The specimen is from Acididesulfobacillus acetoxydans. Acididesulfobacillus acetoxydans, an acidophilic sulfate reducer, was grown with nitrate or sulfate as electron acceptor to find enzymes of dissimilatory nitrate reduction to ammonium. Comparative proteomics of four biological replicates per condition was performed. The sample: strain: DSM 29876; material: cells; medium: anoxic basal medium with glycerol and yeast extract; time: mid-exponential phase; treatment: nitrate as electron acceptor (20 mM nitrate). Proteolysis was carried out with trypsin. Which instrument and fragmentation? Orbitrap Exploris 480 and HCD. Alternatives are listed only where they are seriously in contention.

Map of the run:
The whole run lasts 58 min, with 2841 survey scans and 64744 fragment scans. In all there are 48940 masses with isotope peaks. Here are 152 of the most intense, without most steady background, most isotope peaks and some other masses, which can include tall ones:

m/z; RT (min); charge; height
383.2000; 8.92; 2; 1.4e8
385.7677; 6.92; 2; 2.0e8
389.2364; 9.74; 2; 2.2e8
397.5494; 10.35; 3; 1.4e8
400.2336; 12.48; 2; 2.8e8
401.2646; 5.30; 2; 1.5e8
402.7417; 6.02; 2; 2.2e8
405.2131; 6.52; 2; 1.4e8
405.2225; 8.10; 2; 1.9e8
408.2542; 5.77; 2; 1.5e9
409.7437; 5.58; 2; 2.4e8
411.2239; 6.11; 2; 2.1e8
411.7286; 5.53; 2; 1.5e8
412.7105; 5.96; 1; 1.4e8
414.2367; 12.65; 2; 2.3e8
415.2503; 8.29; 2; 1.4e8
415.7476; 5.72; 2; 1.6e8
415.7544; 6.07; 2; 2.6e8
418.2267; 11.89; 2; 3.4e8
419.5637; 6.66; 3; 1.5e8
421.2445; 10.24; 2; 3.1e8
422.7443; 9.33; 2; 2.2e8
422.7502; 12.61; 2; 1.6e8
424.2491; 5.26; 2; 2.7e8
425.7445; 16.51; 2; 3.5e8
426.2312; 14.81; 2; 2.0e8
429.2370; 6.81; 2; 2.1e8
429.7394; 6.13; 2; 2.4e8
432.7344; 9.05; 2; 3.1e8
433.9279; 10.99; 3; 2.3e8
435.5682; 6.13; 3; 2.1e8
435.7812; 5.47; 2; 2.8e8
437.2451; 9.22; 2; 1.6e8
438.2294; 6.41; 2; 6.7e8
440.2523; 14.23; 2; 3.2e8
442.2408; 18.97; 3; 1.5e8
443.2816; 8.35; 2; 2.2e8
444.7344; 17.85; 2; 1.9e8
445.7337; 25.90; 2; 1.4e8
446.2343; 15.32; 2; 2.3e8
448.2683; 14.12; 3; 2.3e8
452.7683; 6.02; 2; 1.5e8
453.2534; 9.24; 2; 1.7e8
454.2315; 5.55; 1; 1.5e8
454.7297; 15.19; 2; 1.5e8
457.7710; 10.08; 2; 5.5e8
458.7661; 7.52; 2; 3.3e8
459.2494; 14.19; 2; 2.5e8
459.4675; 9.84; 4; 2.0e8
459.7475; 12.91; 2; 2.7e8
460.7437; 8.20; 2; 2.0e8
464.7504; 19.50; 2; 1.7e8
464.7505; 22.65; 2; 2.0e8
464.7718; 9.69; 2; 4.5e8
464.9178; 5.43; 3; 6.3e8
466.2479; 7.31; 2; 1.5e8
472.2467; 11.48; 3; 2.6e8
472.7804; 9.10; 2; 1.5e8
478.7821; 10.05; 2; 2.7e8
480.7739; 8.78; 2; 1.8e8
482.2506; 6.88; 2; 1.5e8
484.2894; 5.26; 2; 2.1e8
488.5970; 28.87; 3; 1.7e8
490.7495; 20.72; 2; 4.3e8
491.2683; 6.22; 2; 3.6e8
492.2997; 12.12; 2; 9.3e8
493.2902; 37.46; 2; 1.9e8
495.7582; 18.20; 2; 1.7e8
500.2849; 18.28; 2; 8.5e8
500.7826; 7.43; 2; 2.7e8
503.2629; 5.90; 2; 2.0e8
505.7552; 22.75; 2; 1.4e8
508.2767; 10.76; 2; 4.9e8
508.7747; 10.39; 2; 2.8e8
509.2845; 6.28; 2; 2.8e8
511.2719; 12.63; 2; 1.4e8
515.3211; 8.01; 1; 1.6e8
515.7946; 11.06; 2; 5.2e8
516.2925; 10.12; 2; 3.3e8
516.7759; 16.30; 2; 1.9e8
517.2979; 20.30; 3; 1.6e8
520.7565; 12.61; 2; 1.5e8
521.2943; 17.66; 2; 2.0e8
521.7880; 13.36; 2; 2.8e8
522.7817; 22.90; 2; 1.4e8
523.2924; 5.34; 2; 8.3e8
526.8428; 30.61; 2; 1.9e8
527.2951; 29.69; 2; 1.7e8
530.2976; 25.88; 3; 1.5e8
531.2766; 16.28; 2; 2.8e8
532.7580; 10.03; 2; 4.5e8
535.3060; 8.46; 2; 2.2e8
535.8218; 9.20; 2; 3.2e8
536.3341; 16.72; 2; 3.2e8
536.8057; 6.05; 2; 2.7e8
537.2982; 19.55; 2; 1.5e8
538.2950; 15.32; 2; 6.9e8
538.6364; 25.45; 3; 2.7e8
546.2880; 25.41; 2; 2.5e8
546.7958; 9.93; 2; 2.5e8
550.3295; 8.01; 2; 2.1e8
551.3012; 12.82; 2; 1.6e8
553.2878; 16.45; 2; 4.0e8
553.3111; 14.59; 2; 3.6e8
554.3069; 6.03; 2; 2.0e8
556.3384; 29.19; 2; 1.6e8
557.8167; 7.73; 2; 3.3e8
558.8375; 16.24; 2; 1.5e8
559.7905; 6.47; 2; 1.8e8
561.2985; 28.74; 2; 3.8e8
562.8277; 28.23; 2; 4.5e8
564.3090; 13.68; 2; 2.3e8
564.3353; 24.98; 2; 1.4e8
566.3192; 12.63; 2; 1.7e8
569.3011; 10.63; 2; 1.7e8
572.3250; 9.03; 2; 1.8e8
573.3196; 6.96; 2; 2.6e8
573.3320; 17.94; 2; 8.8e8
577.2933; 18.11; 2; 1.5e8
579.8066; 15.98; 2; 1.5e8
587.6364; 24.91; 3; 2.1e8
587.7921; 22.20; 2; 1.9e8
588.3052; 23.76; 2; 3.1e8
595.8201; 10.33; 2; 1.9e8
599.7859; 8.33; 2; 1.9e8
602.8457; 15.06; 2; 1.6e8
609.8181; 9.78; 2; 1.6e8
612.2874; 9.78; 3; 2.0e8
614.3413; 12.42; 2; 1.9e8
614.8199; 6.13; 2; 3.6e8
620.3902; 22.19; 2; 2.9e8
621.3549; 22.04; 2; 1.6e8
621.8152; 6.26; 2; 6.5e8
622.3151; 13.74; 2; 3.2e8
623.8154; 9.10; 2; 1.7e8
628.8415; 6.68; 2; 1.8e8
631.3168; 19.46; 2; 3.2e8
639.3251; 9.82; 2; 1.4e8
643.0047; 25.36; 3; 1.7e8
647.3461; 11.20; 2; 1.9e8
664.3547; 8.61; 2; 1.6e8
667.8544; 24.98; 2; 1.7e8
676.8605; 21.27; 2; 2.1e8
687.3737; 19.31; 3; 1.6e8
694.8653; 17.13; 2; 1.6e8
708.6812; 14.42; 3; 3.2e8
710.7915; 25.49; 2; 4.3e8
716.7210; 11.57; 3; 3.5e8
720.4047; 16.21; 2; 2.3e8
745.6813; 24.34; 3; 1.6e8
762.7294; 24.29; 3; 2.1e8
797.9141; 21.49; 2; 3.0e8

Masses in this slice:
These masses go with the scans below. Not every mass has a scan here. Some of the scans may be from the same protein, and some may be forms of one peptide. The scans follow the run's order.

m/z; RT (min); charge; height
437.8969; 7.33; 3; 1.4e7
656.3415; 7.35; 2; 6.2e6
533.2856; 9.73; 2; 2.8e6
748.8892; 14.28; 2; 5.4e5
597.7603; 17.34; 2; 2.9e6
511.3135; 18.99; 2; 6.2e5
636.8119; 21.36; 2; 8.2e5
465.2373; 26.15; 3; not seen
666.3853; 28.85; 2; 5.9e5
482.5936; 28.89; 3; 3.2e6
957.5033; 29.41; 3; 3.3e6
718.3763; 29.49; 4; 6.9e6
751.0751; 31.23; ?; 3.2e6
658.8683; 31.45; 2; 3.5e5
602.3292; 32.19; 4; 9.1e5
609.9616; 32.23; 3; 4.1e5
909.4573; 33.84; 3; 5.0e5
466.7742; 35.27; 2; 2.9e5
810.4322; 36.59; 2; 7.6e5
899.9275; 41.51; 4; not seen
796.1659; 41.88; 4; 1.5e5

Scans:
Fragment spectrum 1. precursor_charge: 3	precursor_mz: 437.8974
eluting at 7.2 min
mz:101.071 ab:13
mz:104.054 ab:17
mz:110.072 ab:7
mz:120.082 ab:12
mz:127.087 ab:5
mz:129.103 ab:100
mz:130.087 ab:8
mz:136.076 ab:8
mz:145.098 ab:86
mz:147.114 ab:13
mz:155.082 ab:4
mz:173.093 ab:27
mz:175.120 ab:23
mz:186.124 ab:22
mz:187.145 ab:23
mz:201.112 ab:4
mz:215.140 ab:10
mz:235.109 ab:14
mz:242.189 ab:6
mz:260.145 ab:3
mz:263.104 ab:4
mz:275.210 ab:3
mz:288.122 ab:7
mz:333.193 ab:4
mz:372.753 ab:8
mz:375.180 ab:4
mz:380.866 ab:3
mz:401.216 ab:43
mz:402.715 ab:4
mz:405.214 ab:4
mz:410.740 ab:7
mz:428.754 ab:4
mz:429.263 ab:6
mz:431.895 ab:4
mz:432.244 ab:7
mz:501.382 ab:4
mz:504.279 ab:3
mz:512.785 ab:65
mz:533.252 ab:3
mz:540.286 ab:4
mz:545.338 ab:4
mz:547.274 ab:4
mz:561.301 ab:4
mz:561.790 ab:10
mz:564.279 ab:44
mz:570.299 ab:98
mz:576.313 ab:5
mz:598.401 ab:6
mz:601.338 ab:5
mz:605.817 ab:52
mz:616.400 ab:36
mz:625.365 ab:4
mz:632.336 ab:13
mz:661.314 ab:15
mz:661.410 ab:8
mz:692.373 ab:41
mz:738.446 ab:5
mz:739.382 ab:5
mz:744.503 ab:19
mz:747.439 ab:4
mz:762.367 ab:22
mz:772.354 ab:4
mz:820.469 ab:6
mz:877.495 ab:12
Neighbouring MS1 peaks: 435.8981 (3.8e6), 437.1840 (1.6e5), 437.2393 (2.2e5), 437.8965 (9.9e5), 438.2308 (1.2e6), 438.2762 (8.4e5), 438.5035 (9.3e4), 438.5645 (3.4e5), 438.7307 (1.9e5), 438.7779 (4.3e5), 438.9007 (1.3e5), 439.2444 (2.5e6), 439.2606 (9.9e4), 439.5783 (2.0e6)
Proposed peptides: {"TADFGKKYPER": 0.99}
Protein: Transketolase C-terminal/Pyruvate-ferredoxin oxidoreductase domain II (DEACI_0330, A0A8S0VVK4)
Matched peaks:
ion	m/z
immonium F	120.082
immonium Y	136.076
a2	145.098
b2-H2O	155.082
b2	173.093
y1	175.120
internal-GK	186.124
y3++	201.112
internal-DF-CO	235.109
internal-DF	263.104
b3	288.122
internal-FGK	333.193
y3	401.216
y6++	410.740
prec-H2O+++	431.895
y8++	512.785
y9-NH3++	561.790
y4	564.279
y9++	570.299
y10++	605.817
y5	692.373
y6	820.469
y7	877.495

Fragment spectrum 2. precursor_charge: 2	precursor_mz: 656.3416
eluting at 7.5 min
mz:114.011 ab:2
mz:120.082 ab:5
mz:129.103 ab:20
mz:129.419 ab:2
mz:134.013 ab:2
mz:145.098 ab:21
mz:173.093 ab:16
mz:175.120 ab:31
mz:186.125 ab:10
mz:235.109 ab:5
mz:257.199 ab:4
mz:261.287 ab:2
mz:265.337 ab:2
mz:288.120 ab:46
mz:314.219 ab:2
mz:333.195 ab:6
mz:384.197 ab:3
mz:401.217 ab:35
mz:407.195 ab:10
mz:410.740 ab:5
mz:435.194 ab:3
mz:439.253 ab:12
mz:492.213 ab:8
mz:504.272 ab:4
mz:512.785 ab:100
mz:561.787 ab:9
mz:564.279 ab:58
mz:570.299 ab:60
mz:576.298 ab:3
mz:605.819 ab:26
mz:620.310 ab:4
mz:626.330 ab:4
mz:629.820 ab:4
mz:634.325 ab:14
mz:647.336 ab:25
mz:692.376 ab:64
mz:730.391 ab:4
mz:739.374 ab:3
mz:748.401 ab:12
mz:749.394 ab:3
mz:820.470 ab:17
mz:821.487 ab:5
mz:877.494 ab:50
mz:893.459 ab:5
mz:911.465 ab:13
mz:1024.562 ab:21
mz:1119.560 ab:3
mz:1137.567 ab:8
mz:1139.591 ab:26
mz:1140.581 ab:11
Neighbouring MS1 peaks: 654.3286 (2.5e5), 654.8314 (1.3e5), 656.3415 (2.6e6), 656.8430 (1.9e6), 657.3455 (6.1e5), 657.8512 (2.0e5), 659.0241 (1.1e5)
Same neutral mass as scan 1, in a different charge state and at about the same time. The peaks in common include scan 1's y4, y5, y6, y6++, y7, y8++, y9++ and y10++.
Proposed peptides: {"TADFGKKYPER": 0.99}
Protein: Transketolase C-terminal/Pyruvate-ferredoxin oxidoreductase domain II (DEACI_0330, A0A8S0VVK4)
Matched peaks:
ion	m/z
immonium F	120.082
a2	145.098
b2	173.093
y1	175.120
internal-GK	186.125
internal-KK	257.199
b3	288.120
internal-GKK	314.219
internal-FGK	333.195
y3	401.217
a4	407.195
y6++	410.740
b4	435.194
y7++	439.253
b5	492.213
y8-NH3++	504.272
y8++	512.785
y9-NH3++	561.787
y4	564.279
y9++	570.299
y10++	605.819
b6	620.310
prec-H2O++	647.336
y5	692.376
b7-H2O	730.391
b7	748.401
y6	820.470
y7	877.494
b8-H2O	893.459
b8	911.465
y8	1024.562
b10-H2O	1119.560
b10	1137.567
y9	1139.591

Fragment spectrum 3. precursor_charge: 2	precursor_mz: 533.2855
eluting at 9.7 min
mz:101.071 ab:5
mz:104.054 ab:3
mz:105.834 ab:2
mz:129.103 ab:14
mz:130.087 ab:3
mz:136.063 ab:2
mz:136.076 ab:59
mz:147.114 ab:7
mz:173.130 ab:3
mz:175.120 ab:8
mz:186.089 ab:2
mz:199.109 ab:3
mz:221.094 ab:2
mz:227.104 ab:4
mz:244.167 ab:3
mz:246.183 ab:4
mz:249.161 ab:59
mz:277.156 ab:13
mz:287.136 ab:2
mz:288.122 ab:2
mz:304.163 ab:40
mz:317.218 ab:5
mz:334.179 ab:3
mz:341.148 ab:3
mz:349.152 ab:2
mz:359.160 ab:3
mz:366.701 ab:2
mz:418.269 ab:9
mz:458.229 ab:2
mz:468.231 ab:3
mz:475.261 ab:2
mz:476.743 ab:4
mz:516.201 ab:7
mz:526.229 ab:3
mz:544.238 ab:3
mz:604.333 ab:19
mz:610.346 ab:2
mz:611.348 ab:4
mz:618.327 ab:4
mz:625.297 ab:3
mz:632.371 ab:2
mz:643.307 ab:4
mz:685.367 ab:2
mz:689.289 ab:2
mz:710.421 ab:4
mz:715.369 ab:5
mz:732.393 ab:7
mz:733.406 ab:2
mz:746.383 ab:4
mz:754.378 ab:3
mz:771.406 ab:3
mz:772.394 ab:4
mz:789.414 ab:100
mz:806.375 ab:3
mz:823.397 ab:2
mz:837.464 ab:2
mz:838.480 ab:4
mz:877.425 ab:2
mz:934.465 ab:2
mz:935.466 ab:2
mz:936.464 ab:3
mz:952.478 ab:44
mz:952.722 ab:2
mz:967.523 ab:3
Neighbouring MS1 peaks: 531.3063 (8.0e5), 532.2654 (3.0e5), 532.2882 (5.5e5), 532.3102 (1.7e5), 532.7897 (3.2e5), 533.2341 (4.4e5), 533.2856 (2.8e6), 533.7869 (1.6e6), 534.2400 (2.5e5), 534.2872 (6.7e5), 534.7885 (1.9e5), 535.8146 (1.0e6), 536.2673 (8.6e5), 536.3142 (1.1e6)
Proposed peptides: {"IYGQGETAVK": 0.99}
Protein: ABC transporter (DEACI_1085, A0A8S0WEX2)
Matched peaks:
ion	m/z
immonium Q	101.071
y1-H2O	129.103
y1-NH3	130.087
immonium Y	136.076
y1	147.114
internal-GQ	186.089
internal-YG	221.094
y2	246.183
a2	249.161
b2	277.156
internal-GET	288.122
y3	317.218
b3	334.179
internal-YGQ	349.152
internal-GETA	359.160
y7++	366.701
y4	418.269
y9-NH3++	468.231
y9++	476.743
y6	604.333
y7-NH3	715.369
y7	732.393
y8-H2O	771.406
y8-NH3	772.394
y8	789.414
y9-H2O	934.465
y9	952.478

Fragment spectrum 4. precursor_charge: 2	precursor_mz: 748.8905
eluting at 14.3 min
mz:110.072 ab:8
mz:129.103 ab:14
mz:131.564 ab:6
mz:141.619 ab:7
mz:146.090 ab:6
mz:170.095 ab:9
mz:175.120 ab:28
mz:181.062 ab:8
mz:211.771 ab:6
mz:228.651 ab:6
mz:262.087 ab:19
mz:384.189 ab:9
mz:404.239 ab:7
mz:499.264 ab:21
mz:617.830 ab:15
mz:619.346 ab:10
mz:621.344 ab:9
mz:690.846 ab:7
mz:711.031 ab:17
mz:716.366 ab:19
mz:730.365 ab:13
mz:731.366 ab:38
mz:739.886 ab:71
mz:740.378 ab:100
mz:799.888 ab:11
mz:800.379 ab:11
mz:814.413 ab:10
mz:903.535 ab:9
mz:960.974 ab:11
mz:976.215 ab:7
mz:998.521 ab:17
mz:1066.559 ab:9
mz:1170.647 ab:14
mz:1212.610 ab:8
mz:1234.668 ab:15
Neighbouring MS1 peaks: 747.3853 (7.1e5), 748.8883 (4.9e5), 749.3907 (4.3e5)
Proposed peptides: {"QRVDLAMGPQPER": 0.90}
Protein: 4-hydroxybenzoate decarboxylase subunit C (DEACI_2493, A0A8S0WPC2)
Matched peaks:
ion	m/z
y1	175.120
y3-NH3	384.189
b4	499.264
prec-H2O++	739.886
prec-NH3++	740.378
y9	998.521
y11	1212.610

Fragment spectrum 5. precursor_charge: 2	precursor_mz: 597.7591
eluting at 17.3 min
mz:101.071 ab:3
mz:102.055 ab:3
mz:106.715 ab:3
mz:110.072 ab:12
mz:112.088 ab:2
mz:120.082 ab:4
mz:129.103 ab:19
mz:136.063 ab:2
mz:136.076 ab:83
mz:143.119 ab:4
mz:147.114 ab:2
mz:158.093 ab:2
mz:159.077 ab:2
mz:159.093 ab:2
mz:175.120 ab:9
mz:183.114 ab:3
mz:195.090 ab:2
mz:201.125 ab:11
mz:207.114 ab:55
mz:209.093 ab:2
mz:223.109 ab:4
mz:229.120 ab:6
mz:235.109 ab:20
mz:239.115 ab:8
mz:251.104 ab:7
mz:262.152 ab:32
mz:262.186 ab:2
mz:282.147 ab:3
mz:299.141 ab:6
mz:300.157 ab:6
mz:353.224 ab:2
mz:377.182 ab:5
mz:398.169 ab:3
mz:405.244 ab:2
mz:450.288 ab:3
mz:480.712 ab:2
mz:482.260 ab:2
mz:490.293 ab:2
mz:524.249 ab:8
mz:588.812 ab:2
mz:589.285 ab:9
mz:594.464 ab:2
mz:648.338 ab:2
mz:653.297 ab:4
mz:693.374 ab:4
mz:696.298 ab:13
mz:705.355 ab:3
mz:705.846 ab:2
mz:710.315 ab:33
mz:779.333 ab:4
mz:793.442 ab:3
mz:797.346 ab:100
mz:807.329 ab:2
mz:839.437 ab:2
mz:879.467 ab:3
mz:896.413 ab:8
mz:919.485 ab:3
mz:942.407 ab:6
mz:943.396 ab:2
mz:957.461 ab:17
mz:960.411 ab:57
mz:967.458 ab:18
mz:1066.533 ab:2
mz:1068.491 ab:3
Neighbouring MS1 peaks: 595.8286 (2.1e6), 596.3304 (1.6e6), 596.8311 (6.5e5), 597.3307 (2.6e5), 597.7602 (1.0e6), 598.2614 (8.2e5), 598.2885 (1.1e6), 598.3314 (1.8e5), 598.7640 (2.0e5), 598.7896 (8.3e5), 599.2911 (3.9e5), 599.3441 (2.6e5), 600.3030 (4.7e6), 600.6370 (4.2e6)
Proposed peptides: {"AYYSGEFDSR": 0.99}
Protein: D-glucuronyl C5-epimerase domain protein (DEACI_0252, A0A8S0XAA2)
Matched peaks:
ion	m/z
immonium E	102.055
immonium R-NH3	112.088
immonium F	120.082
immonium Y	136.076
y1-NH3	158.093
y1	175.120
a2	207.114
internal-YS-CO	223.109
b2	235.109
internal-YS	251.104
y2	262.152
y3	377.182
b3	398.169
y8++	480.712
y4	524.249
y5	653.297
y6	710.315
y7-H2O	779.333
y7	797.346
y8-H2O	942.407
y8	960.411

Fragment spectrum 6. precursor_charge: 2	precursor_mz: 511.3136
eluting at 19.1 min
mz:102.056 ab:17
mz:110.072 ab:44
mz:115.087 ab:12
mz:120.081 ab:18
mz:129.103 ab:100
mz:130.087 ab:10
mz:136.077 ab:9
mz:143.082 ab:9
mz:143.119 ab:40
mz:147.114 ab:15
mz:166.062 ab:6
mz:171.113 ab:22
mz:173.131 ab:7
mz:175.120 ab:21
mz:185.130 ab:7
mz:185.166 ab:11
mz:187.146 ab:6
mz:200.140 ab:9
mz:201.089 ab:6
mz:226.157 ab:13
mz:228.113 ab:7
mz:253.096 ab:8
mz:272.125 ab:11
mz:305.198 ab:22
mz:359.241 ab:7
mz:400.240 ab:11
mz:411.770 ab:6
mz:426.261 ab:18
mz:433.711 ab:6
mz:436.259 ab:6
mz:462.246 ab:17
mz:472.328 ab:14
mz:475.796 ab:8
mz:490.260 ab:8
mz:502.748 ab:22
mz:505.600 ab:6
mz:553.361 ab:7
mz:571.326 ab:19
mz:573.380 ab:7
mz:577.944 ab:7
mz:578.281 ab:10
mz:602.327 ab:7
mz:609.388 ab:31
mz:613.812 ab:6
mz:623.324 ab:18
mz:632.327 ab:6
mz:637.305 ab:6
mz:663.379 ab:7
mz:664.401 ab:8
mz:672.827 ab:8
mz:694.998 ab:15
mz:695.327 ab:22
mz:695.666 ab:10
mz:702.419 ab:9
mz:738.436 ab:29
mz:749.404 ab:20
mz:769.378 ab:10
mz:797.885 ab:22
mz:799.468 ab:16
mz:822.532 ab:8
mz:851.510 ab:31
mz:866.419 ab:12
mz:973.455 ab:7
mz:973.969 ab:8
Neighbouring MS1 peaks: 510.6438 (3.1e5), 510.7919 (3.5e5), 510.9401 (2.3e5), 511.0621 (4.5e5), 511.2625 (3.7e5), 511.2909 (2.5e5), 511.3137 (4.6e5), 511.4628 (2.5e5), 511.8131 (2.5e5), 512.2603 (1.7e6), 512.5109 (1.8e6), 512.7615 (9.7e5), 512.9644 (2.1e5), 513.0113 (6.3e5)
Proposed peptides: {"AVLEHILAR": 0.99}
Protein: 4-hydroxybenzoate decarboxylase subunit C (DEACI_2493, A0A8S0WPC2)
Matched peaks:
ion	m/z
immonium E	102.056
immonium H	110.072
a2	143.119
b2	171.113
y1	175.120
y5++	305.198
y3	359.241
y7++	426.261
y4	472.328
y8++	475.796
y5	609.388
b6	663.379
y6	738.436
y7	851.510

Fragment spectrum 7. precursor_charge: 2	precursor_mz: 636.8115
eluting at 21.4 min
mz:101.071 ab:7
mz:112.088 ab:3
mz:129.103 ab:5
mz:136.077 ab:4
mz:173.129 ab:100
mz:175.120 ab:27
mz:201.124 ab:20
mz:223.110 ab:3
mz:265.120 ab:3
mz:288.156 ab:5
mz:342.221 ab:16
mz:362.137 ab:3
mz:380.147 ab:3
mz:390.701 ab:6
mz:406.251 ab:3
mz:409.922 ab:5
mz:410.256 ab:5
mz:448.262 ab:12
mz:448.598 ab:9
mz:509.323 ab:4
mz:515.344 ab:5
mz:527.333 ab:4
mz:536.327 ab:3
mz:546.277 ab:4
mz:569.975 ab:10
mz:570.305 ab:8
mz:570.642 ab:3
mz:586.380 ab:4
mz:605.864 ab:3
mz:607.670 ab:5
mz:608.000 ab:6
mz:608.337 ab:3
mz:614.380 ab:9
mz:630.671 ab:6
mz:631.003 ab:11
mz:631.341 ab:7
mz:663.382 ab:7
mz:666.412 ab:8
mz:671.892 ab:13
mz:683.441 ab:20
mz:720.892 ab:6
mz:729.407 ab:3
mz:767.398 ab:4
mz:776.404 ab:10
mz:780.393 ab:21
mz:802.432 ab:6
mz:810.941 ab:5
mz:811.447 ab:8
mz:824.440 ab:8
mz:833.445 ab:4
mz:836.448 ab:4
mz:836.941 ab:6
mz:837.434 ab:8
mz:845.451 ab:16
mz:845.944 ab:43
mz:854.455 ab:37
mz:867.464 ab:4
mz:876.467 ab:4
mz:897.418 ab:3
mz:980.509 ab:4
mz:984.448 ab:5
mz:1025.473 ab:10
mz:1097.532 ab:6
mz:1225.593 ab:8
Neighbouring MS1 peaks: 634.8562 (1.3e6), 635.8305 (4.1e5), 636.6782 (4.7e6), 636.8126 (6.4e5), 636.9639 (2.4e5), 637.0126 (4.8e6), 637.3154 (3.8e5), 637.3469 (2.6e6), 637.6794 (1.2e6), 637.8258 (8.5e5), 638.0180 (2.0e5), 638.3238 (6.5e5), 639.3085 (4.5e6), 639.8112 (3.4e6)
Proposed peptides: {"EYSLPHWQRG": 0.90}
Protein: 4-hydroxybenzoate decarboxylase subunit C (DEACI_2493, A0A8S0WPC2)
Matched peaks:
ion	m/z
immonium Q	101.071
immonium R-NH3	112.088
immonium Y	136.077
a2	265.120
b3-H2O	362.137
b3	380.147
y6++	390.701
y4	546.277
y6	780.393
y8	980.509
Probably mixed in: SISYDDRFIQPAAIRR, 3+, precursor 636.68. Ions: y1 175.120, b2 201.124, b3 288.156, y4 515.344, y5 586.380, b8 984.448, b9 1097.532, b10 1225.593

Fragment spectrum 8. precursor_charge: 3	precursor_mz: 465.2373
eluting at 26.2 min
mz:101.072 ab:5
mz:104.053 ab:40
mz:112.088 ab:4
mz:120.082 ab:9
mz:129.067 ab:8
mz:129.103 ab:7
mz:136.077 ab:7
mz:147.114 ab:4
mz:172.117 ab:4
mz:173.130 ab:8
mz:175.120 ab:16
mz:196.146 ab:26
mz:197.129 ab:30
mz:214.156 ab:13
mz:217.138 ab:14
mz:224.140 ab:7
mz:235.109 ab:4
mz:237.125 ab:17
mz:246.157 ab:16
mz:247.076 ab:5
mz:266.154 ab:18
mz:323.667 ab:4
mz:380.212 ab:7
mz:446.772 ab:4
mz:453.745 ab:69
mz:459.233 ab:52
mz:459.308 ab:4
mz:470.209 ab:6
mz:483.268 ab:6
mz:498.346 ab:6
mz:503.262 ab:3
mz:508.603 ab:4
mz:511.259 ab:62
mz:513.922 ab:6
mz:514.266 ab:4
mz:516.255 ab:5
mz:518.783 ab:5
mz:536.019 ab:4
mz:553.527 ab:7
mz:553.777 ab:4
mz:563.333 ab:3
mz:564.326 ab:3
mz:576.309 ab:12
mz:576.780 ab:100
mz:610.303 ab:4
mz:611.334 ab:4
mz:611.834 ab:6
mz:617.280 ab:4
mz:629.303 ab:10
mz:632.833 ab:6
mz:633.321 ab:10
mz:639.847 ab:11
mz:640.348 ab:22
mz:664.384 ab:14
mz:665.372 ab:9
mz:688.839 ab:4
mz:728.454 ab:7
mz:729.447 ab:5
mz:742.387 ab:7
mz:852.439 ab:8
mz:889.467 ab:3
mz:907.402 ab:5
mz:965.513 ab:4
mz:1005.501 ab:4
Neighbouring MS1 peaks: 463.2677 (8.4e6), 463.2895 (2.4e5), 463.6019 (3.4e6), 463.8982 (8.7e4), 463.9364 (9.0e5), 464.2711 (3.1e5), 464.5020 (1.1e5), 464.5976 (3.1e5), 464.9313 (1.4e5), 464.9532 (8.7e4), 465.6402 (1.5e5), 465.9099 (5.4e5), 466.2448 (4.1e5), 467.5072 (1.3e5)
Proposed peptides: {"QIMDFIDREAR": 0.99}
Protein: Metallophosphoesterase (DEACI_0365, A0A8S0X6F9)
Matched peaks:
ion	m/z
a1	101.072
immonium M	104.053
immonium R-NH3	112.088
immonium F	120.082
y1	175.120
a2	214.156
b2-H2O	224.140
y2	246.157
internal-MD	247.076
y4++	266.154
y5++	323.667
y6++	380.212
y7++	453.745
prec-H2O+++	459.233
b4-H2O	470.209
y8++	511.259
internal-IDRE	514.266
y9++	576.780
b5-H2O	617.280
y5-NH3	629.303
y10++	633.321
y6-NH3	742.387

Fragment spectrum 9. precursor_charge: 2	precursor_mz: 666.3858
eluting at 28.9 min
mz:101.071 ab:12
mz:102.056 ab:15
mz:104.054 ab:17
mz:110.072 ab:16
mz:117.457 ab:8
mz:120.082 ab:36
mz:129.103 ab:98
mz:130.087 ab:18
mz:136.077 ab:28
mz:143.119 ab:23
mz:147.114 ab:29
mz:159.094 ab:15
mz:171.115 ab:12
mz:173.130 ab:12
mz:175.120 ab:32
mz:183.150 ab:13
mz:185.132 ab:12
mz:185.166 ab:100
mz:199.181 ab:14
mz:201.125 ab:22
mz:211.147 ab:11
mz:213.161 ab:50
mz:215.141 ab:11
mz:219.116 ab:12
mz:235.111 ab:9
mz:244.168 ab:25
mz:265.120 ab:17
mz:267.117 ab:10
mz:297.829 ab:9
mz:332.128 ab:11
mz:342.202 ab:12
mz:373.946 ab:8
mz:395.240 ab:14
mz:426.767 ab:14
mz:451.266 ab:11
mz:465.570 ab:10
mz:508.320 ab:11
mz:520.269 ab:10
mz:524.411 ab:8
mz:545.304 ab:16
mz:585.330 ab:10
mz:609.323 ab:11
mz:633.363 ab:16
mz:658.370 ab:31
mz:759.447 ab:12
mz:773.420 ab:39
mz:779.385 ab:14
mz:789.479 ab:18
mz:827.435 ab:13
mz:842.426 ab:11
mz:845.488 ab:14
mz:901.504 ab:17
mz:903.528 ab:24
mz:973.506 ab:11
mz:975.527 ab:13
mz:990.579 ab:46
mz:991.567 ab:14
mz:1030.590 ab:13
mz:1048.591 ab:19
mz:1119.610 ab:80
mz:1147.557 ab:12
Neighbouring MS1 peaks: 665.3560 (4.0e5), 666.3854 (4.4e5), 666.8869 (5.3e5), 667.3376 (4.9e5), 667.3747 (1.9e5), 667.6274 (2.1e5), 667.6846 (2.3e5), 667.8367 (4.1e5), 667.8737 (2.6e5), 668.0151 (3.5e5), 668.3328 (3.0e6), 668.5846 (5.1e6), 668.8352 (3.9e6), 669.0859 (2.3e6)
Proposed peptides: {"VIESGGPALLFTK": 0.99}
Protein: 4-hydroxybenzoate decarboxylase subunit C (DEACI_2493, A0A8S0WPC2)
Matched peaks:
ion	m/z
immonium E	102.056
immonium F	120.082
y1-H2O	129.103
y1-NH3	130.087
y1	147.114
a2	185.166
b2	213.161
b3	342.202
y7++	395.240
y4	508.320
y7	789.479
y9	903.528
y10	990.579
y11	1119.610

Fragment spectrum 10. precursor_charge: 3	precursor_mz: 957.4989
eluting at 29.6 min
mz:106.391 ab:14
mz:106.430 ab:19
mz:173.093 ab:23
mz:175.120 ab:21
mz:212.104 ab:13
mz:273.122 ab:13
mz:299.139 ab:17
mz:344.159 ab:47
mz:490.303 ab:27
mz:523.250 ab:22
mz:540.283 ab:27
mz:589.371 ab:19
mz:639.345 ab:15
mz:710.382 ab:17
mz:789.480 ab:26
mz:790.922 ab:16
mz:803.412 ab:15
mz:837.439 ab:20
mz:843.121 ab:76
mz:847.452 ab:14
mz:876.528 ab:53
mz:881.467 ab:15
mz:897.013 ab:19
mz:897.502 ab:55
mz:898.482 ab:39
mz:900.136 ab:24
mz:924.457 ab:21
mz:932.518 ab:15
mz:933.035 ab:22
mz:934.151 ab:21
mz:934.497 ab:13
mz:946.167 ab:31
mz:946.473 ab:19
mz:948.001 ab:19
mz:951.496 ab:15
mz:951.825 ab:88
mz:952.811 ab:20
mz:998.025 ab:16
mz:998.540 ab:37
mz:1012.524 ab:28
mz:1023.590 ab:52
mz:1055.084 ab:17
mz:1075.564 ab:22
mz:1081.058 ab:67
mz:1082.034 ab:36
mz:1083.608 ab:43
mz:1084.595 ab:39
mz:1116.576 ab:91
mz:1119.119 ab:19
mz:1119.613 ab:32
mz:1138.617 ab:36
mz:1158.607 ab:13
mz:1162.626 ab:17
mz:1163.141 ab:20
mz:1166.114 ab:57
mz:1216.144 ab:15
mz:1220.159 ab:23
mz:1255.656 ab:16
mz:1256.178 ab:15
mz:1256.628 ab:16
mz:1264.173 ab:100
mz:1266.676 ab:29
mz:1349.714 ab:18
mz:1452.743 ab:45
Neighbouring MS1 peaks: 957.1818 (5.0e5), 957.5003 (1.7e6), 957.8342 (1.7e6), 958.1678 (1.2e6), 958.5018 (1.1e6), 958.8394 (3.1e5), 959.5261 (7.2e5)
Proposed peptides: {"ATGNPVVAHEVTNKGEQDFSSLVTTLR": 0.99}
Protein: Leu/Ile/Val-binding protein family signature (DEACI_1620, A0A8S0XWE0)
Matched peaks:
ion	m/z
b2	173.093
y1	175.120
b3-H2O	212.104
internal-TGN	273.122
b4	344.159
y4	490.303
b6-NH3	523.250
b6	540.283
y5	589.371
b7	639.345
b8	710.382
y7	789.480
y14++	790.922
b9	847.452
y8	876.528
y16++	898.482
y25+++	900.136
b18++	924.457
y17++	948.001
prec-H2O+++	951.496
prec-NH3+++	951.825
y18++	1012.524
y9	1023.590
b11	1075.564
y19++	1081.058
y20++	1116.576
y10	1138.617
b12-H2O	1158.607
y21++	1166.114
y23-NH3++	1255.656
y23++	1264.173
y11	1266.676
y25++	1349.714
y13	1452.743

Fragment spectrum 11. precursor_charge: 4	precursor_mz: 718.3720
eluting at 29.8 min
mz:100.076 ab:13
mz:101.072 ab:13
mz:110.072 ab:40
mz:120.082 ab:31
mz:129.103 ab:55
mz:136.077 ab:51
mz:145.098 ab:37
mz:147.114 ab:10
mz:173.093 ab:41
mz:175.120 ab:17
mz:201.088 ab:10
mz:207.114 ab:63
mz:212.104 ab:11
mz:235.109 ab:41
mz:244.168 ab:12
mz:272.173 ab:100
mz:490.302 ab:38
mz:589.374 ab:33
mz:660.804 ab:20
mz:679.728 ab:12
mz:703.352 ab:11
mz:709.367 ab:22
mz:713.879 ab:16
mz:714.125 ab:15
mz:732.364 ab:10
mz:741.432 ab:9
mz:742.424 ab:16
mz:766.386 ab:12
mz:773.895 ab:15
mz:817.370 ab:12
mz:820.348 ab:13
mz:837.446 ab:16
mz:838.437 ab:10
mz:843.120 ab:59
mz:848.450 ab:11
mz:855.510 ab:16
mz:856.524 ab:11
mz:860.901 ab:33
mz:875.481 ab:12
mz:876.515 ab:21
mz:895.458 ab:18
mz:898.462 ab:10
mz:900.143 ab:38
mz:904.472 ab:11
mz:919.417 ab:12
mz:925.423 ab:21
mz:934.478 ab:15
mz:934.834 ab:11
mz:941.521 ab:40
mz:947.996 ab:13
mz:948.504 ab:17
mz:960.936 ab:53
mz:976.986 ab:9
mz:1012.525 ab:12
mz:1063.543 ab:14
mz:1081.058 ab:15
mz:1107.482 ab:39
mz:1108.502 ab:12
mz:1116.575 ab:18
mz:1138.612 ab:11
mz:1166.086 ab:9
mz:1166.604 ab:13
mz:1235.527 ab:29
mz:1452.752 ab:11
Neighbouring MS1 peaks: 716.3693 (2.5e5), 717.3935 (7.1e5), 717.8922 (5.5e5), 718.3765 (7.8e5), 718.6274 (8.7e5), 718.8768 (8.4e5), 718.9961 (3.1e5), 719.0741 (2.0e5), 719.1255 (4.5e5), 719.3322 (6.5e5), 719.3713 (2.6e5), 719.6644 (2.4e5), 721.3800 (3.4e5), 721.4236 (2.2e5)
The same neutral mass as scan 10, at another charge and at about the same time. Shared peaks include scan 10's y10, y13, y16++, y17++, y18++, y19++, y20++ and y25+++.
Proposed peptides: {"ATGNPVVAHEVTNKGEQDFSSLVTTLR": 0.99}
Protein: Leu/Ile/Val-binding protein family signature (DEACI_1620, A0A8S0XWE0)
Matched peaks:
ion	m/z
immonium Q	101.072
immonium H	110.072
immonium F	120.082
a2	145.098
b2	173.093
y1	175.120
b3-H2O	212.104
y4	490.302
y5	589.374
prec-H2O++++	713.879
prec-NH3++++	714.125
y23+++	843.120
y8	876.515
y16++	898.462
y25+++	900.143
y17++	947.996
y17++ isotope	948.504
y18++	1012.525
y19++	1081.058
y20++	1116.575
y10	1138.612
y21++	1166.086
y13	1452.752

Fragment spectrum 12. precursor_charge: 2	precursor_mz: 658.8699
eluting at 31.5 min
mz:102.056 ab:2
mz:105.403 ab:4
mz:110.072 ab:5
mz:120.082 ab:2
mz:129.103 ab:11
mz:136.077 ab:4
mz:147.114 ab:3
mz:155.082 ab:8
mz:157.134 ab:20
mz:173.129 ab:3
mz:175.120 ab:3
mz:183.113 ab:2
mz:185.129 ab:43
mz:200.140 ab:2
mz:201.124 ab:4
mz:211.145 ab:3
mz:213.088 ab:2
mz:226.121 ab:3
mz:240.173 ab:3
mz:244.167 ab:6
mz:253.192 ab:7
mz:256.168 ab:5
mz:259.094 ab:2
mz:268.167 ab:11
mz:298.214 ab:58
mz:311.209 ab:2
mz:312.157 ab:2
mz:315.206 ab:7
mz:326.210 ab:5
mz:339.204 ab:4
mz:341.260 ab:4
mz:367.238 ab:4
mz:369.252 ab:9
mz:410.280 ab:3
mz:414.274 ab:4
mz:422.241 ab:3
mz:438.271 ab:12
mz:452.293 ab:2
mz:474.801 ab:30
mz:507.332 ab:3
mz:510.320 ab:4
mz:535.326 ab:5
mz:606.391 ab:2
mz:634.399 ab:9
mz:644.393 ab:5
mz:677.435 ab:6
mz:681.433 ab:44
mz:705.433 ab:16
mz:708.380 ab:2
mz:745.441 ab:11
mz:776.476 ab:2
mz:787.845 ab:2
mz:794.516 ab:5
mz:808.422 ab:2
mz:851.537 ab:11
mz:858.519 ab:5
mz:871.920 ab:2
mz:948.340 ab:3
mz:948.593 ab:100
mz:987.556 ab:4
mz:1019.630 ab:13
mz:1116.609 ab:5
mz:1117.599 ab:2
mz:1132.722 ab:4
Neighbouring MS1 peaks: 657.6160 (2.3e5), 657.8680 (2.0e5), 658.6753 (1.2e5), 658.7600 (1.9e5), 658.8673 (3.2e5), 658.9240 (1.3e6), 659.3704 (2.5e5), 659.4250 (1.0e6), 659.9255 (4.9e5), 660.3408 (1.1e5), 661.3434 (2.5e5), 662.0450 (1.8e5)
Proposed peptides: {"VTEEITGIWIR": 0.90}
Protein: CobQ/CobB/MinD/ParA nucleotide binding domain protein (DEACI_4122, A0A8S0WAB2)
Matched peaks:
ion	m/z
immonium E	102.056
a2	173.129
y1	175.120
b2-H2O	183.113
b2	201.124
b3-H2O	312.157
y5	644.393
y6	745.441
y7	858.519
y8	987.556
y9	1116.609
Probably mixed in: ALLAPGLPGIVAPK, 2+, precursor 658.92. Ions: y1 147.114, b2 185.129, y2 244.167, b3 298.214, y3 315.206, b4 369.252, y4 414.274, y7 681.433, y8 794.516, y9 851.537, y10 948.593, y11 1019.630

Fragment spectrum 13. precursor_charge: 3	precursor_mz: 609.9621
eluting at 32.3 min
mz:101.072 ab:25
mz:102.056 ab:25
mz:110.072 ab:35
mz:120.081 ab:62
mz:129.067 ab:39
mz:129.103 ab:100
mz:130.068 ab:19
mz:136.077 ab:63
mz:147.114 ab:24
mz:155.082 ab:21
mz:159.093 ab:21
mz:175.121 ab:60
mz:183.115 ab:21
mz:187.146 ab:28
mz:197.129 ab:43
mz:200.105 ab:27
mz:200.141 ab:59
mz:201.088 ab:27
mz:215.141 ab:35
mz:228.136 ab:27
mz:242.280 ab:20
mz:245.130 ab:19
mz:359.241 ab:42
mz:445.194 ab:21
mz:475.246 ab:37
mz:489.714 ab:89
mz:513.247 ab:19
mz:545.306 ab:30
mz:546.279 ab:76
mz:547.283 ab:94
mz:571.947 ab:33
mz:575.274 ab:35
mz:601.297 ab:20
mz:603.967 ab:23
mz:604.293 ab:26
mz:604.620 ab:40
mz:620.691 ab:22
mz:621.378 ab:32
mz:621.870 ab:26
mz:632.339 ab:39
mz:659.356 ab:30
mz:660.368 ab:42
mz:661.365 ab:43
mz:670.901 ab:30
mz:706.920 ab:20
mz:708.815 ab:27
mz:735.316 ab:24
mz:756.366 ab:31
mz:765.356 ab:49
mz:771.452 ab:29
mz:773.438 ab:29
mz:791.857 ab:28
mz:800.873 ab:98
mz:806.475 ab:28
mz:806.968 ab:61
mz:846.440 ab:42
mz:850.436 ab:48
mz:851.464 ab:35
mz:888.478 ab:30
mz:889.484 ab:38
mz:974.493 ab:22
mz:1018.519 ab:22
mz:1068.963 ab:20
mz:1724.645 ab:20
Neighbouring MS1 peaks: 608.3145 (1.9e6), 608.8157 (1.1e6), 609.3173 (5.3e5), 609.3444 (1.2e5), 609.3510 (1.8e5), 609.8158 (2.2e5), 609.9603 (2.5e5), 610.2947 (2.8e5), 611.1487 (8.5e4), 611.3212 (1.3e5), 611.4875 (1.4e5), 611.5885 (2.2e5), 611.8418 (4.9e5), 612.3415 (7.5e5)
Proposed peptides: {"NLAIVEQGDAFSADLAR with a potassium ion in place of a proton (+37.956 Da) (unlocalised)": 0.90}
Protein: Leu/Ile/Val-binding protein family signature (DEACI_1620, A0A8S0XWE0)
Matched peaks:
ion	m/z
immonium Q	101.072
immonium F	120.081
y1	175.121
a2	200.141
b2	228.136
y3	359.241
y5	545.306
y16+++	571.947
prec-NH3+++	604.293
y6	632.339
y13++	708.815
y14++	765.356
y15++	800.873
y8	850.436

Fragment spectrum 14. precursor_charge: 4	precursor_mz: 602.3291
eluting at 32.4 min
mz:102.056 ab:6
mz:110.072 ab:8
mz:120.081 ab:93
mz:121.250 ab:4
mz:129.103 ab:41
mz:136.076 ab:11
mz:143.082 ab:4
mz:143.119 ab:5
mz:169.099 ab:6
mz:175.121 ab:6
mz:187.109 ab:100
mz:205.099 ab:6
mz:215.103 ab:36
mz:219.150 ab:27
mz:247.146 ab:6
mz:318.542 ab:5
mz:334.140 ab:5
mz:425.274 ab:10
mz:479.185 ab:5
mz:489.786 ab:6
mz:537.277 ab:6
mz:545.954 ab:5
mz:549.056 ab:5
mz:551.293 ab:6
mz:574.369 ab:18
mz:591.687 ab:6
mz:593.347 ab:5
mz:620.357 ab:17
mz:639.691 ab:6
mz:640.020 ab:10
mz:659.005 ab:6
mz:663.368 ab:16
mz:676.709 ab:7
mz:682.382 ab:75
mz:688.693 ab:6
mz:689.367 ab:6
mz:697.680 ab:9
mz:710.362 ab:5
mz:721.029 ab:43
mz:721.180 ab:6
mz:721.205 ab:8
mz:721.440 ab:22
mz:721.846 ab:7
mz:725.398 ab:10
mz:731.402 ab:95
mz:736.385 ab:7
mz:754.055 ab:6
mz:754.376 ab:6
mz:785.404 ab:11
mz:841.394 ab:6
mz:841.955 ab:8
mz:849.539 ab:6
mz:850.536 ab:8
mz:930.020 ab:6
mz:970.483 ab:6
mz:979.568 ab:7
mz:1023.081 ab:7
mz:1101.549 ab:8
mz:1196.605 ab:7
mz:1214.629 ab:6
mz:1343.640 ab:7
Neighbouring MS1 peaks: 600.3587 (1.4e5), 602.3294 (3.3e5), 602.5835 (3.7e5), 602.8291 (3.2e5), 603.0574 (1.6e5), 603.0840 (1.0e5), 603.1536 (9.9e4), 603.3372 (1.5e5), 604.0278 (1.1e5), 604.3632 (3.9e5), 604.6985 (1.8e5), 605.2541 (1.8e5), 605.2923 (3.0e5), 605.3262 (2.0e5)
Proposed peptides: {"DVFGESGRPQELLEKFGLTRK": 0.90}
Protein: Transketolase C-terminal/Pyruvate-ferredoxin oxidoreductase domain II (DEACI_0330, A0A8S0VVK4)
Matched peaks:
ion	m/z
immonium E	102.056
immonium F	120.081
y1-H2O	129.103
a2	187.109
internal-FG	205.099
b2	215.103
internal-VF-CO	219.150
internal-VF	247.146
internal-FGE	334.140
y7++	425.274
y8++	489.786
y5	574.369
y16+++	620.357
y17+++	663.368
y18+++	682.382
y6	721.440
y19+++	731.402
b20+++	754.055
y7	849.539
y16++	930.020

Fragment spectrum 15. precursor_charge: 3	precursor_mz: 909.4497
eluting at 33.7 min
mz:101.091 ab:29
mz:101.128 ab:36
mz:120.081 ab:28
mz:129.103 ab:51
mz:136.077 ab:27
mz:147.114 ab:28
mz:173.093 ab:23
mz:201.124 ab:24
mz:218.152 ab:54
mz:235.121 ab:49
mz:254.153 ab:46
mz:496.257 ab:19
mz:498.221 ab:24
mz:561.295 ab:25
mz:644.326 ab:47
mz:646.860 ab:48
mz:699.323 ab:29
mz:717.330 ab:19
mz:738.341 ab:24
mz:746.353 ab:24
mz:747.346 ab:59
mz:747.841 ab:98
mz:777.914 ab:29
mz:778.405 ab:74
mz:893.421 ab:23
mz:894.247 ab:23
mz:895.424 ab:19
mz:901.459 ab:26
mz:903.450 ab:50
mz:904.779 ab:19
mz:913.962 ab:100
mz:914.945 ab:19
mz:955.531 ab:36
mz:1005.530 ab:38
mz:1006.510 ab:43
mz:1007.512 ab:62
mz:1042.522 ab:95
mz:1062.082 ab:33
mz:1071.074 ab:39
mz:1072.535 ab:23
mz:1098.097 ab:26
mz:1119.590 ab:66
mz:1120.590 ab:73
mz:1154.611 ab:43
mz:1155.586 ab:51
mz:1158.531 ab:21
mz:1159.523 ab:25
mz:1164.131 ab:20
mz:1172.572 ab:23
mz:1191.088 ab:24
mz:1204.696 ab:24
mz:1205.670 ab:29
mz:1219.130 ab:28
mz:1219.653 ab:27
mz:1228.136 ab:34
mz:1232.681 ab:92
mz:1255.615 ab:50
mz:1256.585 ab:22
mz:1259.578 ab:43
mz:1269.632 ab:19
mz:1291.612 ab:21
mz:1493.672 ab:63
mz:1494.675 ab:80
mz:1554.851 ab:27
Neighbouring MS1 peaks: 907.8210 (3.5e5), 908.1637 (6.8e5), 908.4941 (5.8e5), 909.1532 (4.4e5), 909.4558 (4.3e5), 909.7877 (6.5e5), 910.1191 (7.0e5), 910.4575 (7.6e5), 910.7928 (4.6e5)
Proposed peptides: {"FRPETDFILIPHTSMDTLDYTGR at M+1": 0.90}
Protein: 4-hydroxybenzoate decarboxylase subunit C (DEACI_2493, A0A8S0WPC2)
Matched peaks:
ion	m/z
immonium F	120.081
immonium Y	136.077
b3++	201.124
y4	496.257
y13-H2O++	738.341
b6	746.353
y13++	747.346
b7	893.421
prec-NH3+++	903.450
b8	1006.510
b8 isotope	1007.512
b9	1119.590
b9 isotope	1120.590
y10	1158.531
b10	1232.681
y11	1259.578
y13	1493.672
y13 isotope	1494.675

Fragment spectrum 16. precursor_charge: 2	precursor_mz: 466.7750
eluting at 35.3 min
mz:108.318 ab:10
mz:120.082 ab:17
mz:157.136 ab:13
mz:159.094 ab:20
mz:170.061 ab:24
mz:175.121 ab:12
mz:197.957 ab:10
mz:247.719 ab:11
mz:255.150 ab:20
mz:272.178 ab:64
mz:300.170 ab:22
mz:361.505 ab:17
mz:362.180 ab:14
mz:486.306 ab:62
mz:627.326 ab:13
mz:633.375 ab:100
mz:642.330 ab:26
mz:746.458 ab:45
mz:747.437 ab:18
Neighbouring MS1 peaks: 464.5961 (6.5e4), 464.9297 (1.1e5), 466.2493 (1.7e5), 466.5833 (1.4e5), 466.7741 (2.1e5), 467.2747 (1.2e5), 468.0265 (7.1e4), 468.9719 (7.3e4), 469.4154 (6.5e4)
Proposed peptides: {"WLFPLTR": 0.99}
Protein: 4-hydroxybenzoate decarboxylase subunit C (DEACI_2493, A0A8S0WPC2)
Matched peaks:
ion	m/z
immonium F	120.082
immonium W	159.094
y1	175.121
a2	272.178
b2	300.170
y4	486.306
y5	633.375
y6	746.458

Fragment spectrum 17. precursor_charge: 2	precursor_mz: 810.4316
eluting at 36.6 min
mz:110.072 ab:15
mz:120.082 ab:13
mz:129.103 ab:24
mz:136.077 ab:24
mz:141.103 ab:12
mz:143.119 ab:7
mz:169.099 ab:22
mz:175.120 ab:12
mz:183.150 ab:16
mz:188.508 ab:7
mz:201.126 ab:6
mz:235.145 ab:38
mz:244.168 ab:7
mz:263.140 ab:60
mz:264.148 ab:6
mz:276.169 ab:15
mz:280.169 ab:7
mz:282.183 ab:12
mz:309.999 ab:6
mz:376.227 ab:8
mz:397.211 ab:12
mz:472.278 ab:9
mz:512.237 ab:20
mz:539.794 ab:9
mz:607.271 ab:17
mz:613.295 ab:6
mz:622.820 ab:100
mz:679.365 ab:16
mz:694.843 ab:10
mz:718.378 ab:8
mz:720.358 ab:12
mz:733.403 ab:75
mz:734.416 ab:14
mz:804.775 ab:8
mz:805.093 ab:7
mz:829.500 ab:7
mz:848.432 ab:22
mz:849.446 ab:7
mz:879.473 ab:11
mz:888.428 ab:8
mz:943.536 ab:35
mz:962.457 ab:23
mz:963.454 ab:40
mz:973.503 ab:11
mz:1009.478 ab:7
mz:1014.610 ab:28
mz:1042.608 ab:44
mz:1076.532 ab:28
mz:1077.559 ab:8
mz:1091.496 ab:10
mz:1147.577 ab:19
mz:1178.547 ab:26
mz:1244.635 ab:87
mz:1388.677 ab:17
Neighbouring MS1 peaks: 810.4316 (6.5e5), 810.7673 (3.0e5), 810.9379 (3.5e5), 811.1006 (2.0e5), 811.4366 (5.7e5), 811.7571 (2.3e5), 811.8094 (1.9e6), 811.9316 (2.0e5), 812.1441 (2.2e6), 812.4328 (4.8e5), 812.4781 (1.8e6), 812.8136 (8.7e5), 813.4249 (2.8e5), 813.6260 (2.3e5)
Proposed peptides: {"VYLPALDDPFSGAVR": 0.99}
Protein: Metallophosphoesterase (DEACI_0365, A0A8S0X6F9)
Matched peaks:
ion	m/z
immonium F	120.082
immonium Y	136.077
internal-PA-CO	141.103
internal-PA	169.099
y1	175.120
a2	235.145
b2	263.140
internal-LPA	282.183
b3	376.227
internal-PALD	397.211
internal-PALDD	512.237
y12++	622.820
y13++	679.365
y7	733.403
y8	848.432
y9	963.454
y10	1076.532
y11	1147.577
y12	1244.635
Probably mixed in: VLVRVDFNVPLSEGGQITDDTR, 3+, precursor 810.76. Ions: y2 276.169, y5 607.271, y6 720.358, b7 829.500, b8 943.536, y9 962.457, b9 1042.608, y10 1091.496, y13 1388.677

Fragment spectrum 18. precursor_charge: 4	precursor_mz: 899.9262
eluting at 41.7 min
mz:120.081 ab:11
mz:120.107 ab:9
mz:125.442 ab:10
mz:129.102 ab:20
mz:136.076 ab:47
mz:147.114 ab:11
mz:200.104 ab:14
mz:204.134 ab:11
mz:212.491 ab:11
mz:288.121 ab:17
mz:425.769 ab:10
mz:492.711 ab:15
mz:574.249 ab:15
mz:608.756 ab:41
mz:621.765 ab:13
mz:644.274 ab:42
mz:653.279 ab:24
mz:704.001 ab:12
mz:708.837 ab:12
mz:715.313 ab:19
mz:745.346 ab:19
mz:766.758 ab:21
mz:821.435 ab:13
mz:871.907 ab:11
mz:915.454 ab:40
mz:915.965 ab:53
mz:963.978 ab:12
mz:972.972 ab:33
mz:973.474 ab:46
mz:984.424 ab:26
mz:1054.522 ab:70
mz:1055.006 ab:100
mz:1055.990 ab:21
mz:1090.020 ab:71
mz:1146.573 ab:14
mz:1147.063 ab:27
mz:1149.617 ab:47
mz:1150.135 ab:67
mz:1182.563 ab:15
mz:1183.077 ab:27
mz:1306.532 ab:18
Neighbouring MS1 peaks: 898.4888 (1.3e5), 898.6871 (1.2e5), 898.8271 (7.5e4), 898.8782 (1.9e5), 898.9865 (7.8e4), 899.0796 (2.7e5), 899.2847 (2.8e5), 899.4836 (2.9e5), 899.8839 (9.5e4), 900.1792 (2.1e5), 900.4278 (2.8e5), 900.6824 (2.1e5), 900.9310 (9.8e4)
Proposed peptides: {"AQYHQSPGDYSALAYDGMNLMAHALKQAGSTDGK": 0.90}
Protein: Leu/Ile/Val-binding protein family signature (DEACI_1620, A0A8S0XWE0)
Matched peaks:
ion	m/z
y1-H2O	129.102
immonium Y	136.076
y1	147.114
b2	200.104
y2	204.134
b9++	492.711
b10++	574.249
b11-H2O++	608.756
b12-H2O++	644.274
b12++	653.279
b6	715.313
b14++	745.346
y16++	821.435
y18++	915.454
y19-H2O++	963.978
y19++	972.972
y19++ isotope	973.474
b9	984.424
y20++	1054.522
y21++	1090.020
y22++	1146.573

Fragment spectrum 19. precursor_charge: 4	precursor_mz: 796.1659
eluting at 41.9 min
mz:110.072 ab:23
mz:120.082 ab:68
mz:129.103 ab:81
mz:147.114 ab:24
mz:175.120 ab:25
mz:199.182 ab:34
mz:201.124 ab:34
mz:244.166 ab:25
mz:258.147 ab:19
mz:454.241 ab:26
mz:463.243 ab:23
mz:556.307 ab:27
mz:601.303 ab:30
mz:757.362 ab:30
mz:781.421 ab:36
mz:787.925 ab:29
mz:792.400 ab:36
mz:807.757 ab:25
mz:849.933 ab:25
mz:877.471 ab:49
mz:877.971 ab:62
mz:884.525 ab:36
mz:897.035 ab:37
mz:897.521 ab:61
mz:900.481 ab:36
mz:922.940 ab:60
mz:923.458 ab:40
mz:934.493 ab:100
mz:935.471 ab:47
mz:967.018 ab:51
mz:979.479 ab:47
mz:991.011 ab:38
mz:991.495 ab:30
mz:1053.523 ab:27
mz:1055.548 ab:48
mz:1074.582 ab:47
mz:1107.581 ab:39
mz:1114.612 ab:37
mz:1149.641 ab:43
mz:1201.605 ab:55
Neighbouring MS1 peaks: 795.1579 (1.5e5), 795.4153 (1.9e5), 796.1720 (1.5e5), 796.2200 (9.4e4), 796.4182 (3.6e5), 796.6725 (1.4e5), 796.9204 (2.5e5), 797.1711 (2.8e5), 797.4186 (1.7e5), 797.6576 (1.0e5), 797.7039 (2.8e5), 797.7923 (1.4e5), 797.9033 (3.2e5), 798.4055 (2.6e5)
Proposed peptides: {"IAKENPGNTFEINGTLEYEAQRAVELFK": 0.90}
Protein: Leu/Ile/Val-binding protein family signature (DEACI_1620, A0A8S0XWE0)
Matched peaks:
ion	m/z
immonium F	120.082
y1-H2O	129.103
y1	147.114
b9-H2O++	454.241
b9++	463.243
b5	556.307
b11++	601.303
y15++	877.471
y15++ isotope	877.971
y16++	934.493
y17++	991.011
y18++	1055.548
b11	1201.605

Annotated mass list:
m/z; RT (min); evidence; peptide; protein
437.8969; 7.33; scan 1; TADFGKKYPER; Transketolase C-terminal/Pyruvate-ferredoxin oxidoreductase domain II (A0A8S0VVK4)
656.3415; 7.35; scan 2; TADFGKKYPER; Transketolase C-terminal/Pyruvate-ferredoxin oxidoreductase domain II (A0A8S0VVK4)
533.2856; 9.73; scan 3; IYGQGETAVK; ABC transporter (A0A8S0WEX2)
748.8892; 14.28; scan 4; QRVDLAMGPQPER; 4-hydroxybenzoate decarboxylase subunit C (A0A8S0WPC2)
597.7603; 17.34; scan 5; AYYSGEFDSR; D-glucuronyl C5-epimerase domain protein (A0A8S0XAA2)
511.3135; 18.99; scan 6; AVLEHILAR; 4-hydroxybenzoate decarboxylase subunit C (A0A8S0WPC2)
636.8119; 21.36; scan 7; EYSLPHWQRG; 4-hydroxybenzoate decarboxylase subunit C (A0A8S0WPC2)
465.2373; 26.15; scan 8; QIMDFIDREAR; Metallophosphoesterase (A0A8S0X6F9)
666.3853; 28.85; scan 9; VIESGGPALLFTK; 4-hydroxybenzoate decarboxylase subunit C (A0A8S0WPC2)
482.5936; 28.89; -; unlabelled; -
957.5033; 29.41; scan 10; ATGNPVVAHEVTNKGEQDFSSLVTTLR; Leu/Ile/Val-binding protein family signature (A0A8S0XWE0)
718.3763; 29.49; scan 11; ATGNPVVAHEVTNKGEQDFSSLVTTLR; Leu/Ile/Val-binding protein family signature (A0A8S0XWE0)
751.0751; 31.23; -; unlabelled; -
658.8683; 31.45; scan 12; VTEEITGIWIR; CobQ/CobB/MinD/ParA nucleotide binding domain protein (A0A8S0WAB2)
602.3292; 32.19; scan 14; DVFGESGRPQELLEKFGLTRK; Transketolase C-terminal/Pyruvate-ferredoxin oxidoreductase domain II (A0A8S0VVK4)
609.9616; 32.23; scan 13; NLAIVEQGDAFSADLAR plus a potassium ion in place of a proton (+37.956 Da), site not determined; Leu/Ile/Val-binding protein family signature (A0A8S0XWE0)
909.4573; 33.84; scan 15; FRPETDFILIPHTSMDTLDYTGR at M+1; 4-hydroxybenzoate decarboxylase subunit C (A0A8S0WPC2)
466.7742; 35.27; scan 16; WLFPLTR; 4-hydroxybenzoate decarboxylase subunit C (A0A8S0WPC2)
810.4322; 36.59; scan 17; VYLPALDDPFSGAVR; Metallophosphoesterase (A0A8S0X6F9)
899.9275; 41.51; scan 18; AQYHQSPGDYSALAYDGMNLMAHALKQAGSTDGK; Leu/Ile/Val-binding protein family signature (A0A8S0XWE0)
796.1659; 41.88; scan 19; IAKENPGNTFEINGTLEYEAQRAVELFK; Leu/Ile/Val-binding protein family signature (A0A8S0XWE0)

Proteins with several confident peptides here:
- Scans 1, 2 and 14: 2 peptides of Transketolase C-terminal/Pyruvate-ferredoxin oxidoreductase domain II (DEACI_0330, A0A8S0VVK4). These scans cover residues 38-48 and 279-299 of its 313 residues.
- Scans 4, 6, 7, 9, 15 and 16: 6 peptides of 4-hydroxybenzoate decarboxylase subunit C (DEACI_2493, A0A8S0WPC2). These scans cover residues 38-50, 67-79, 105-111, 401-432 and 586-595 of its 595 residues.
- Scans 8 and 17: 2 peptides of Metallophosphoesterase (DEACI_0365, A0A8S0X6F9). These scans cover residues 74-84 and 119-133 of its 259 residues.
- Scans 10, 11, 13, 18 and 19: 4 peptides of Leu/Ile/Val-binding protein family signature (DEACI_1620, A0A8S0XWE0). These scans cover residues 147-174, 180-196, 204-230 and 307-340 of its 386 residues.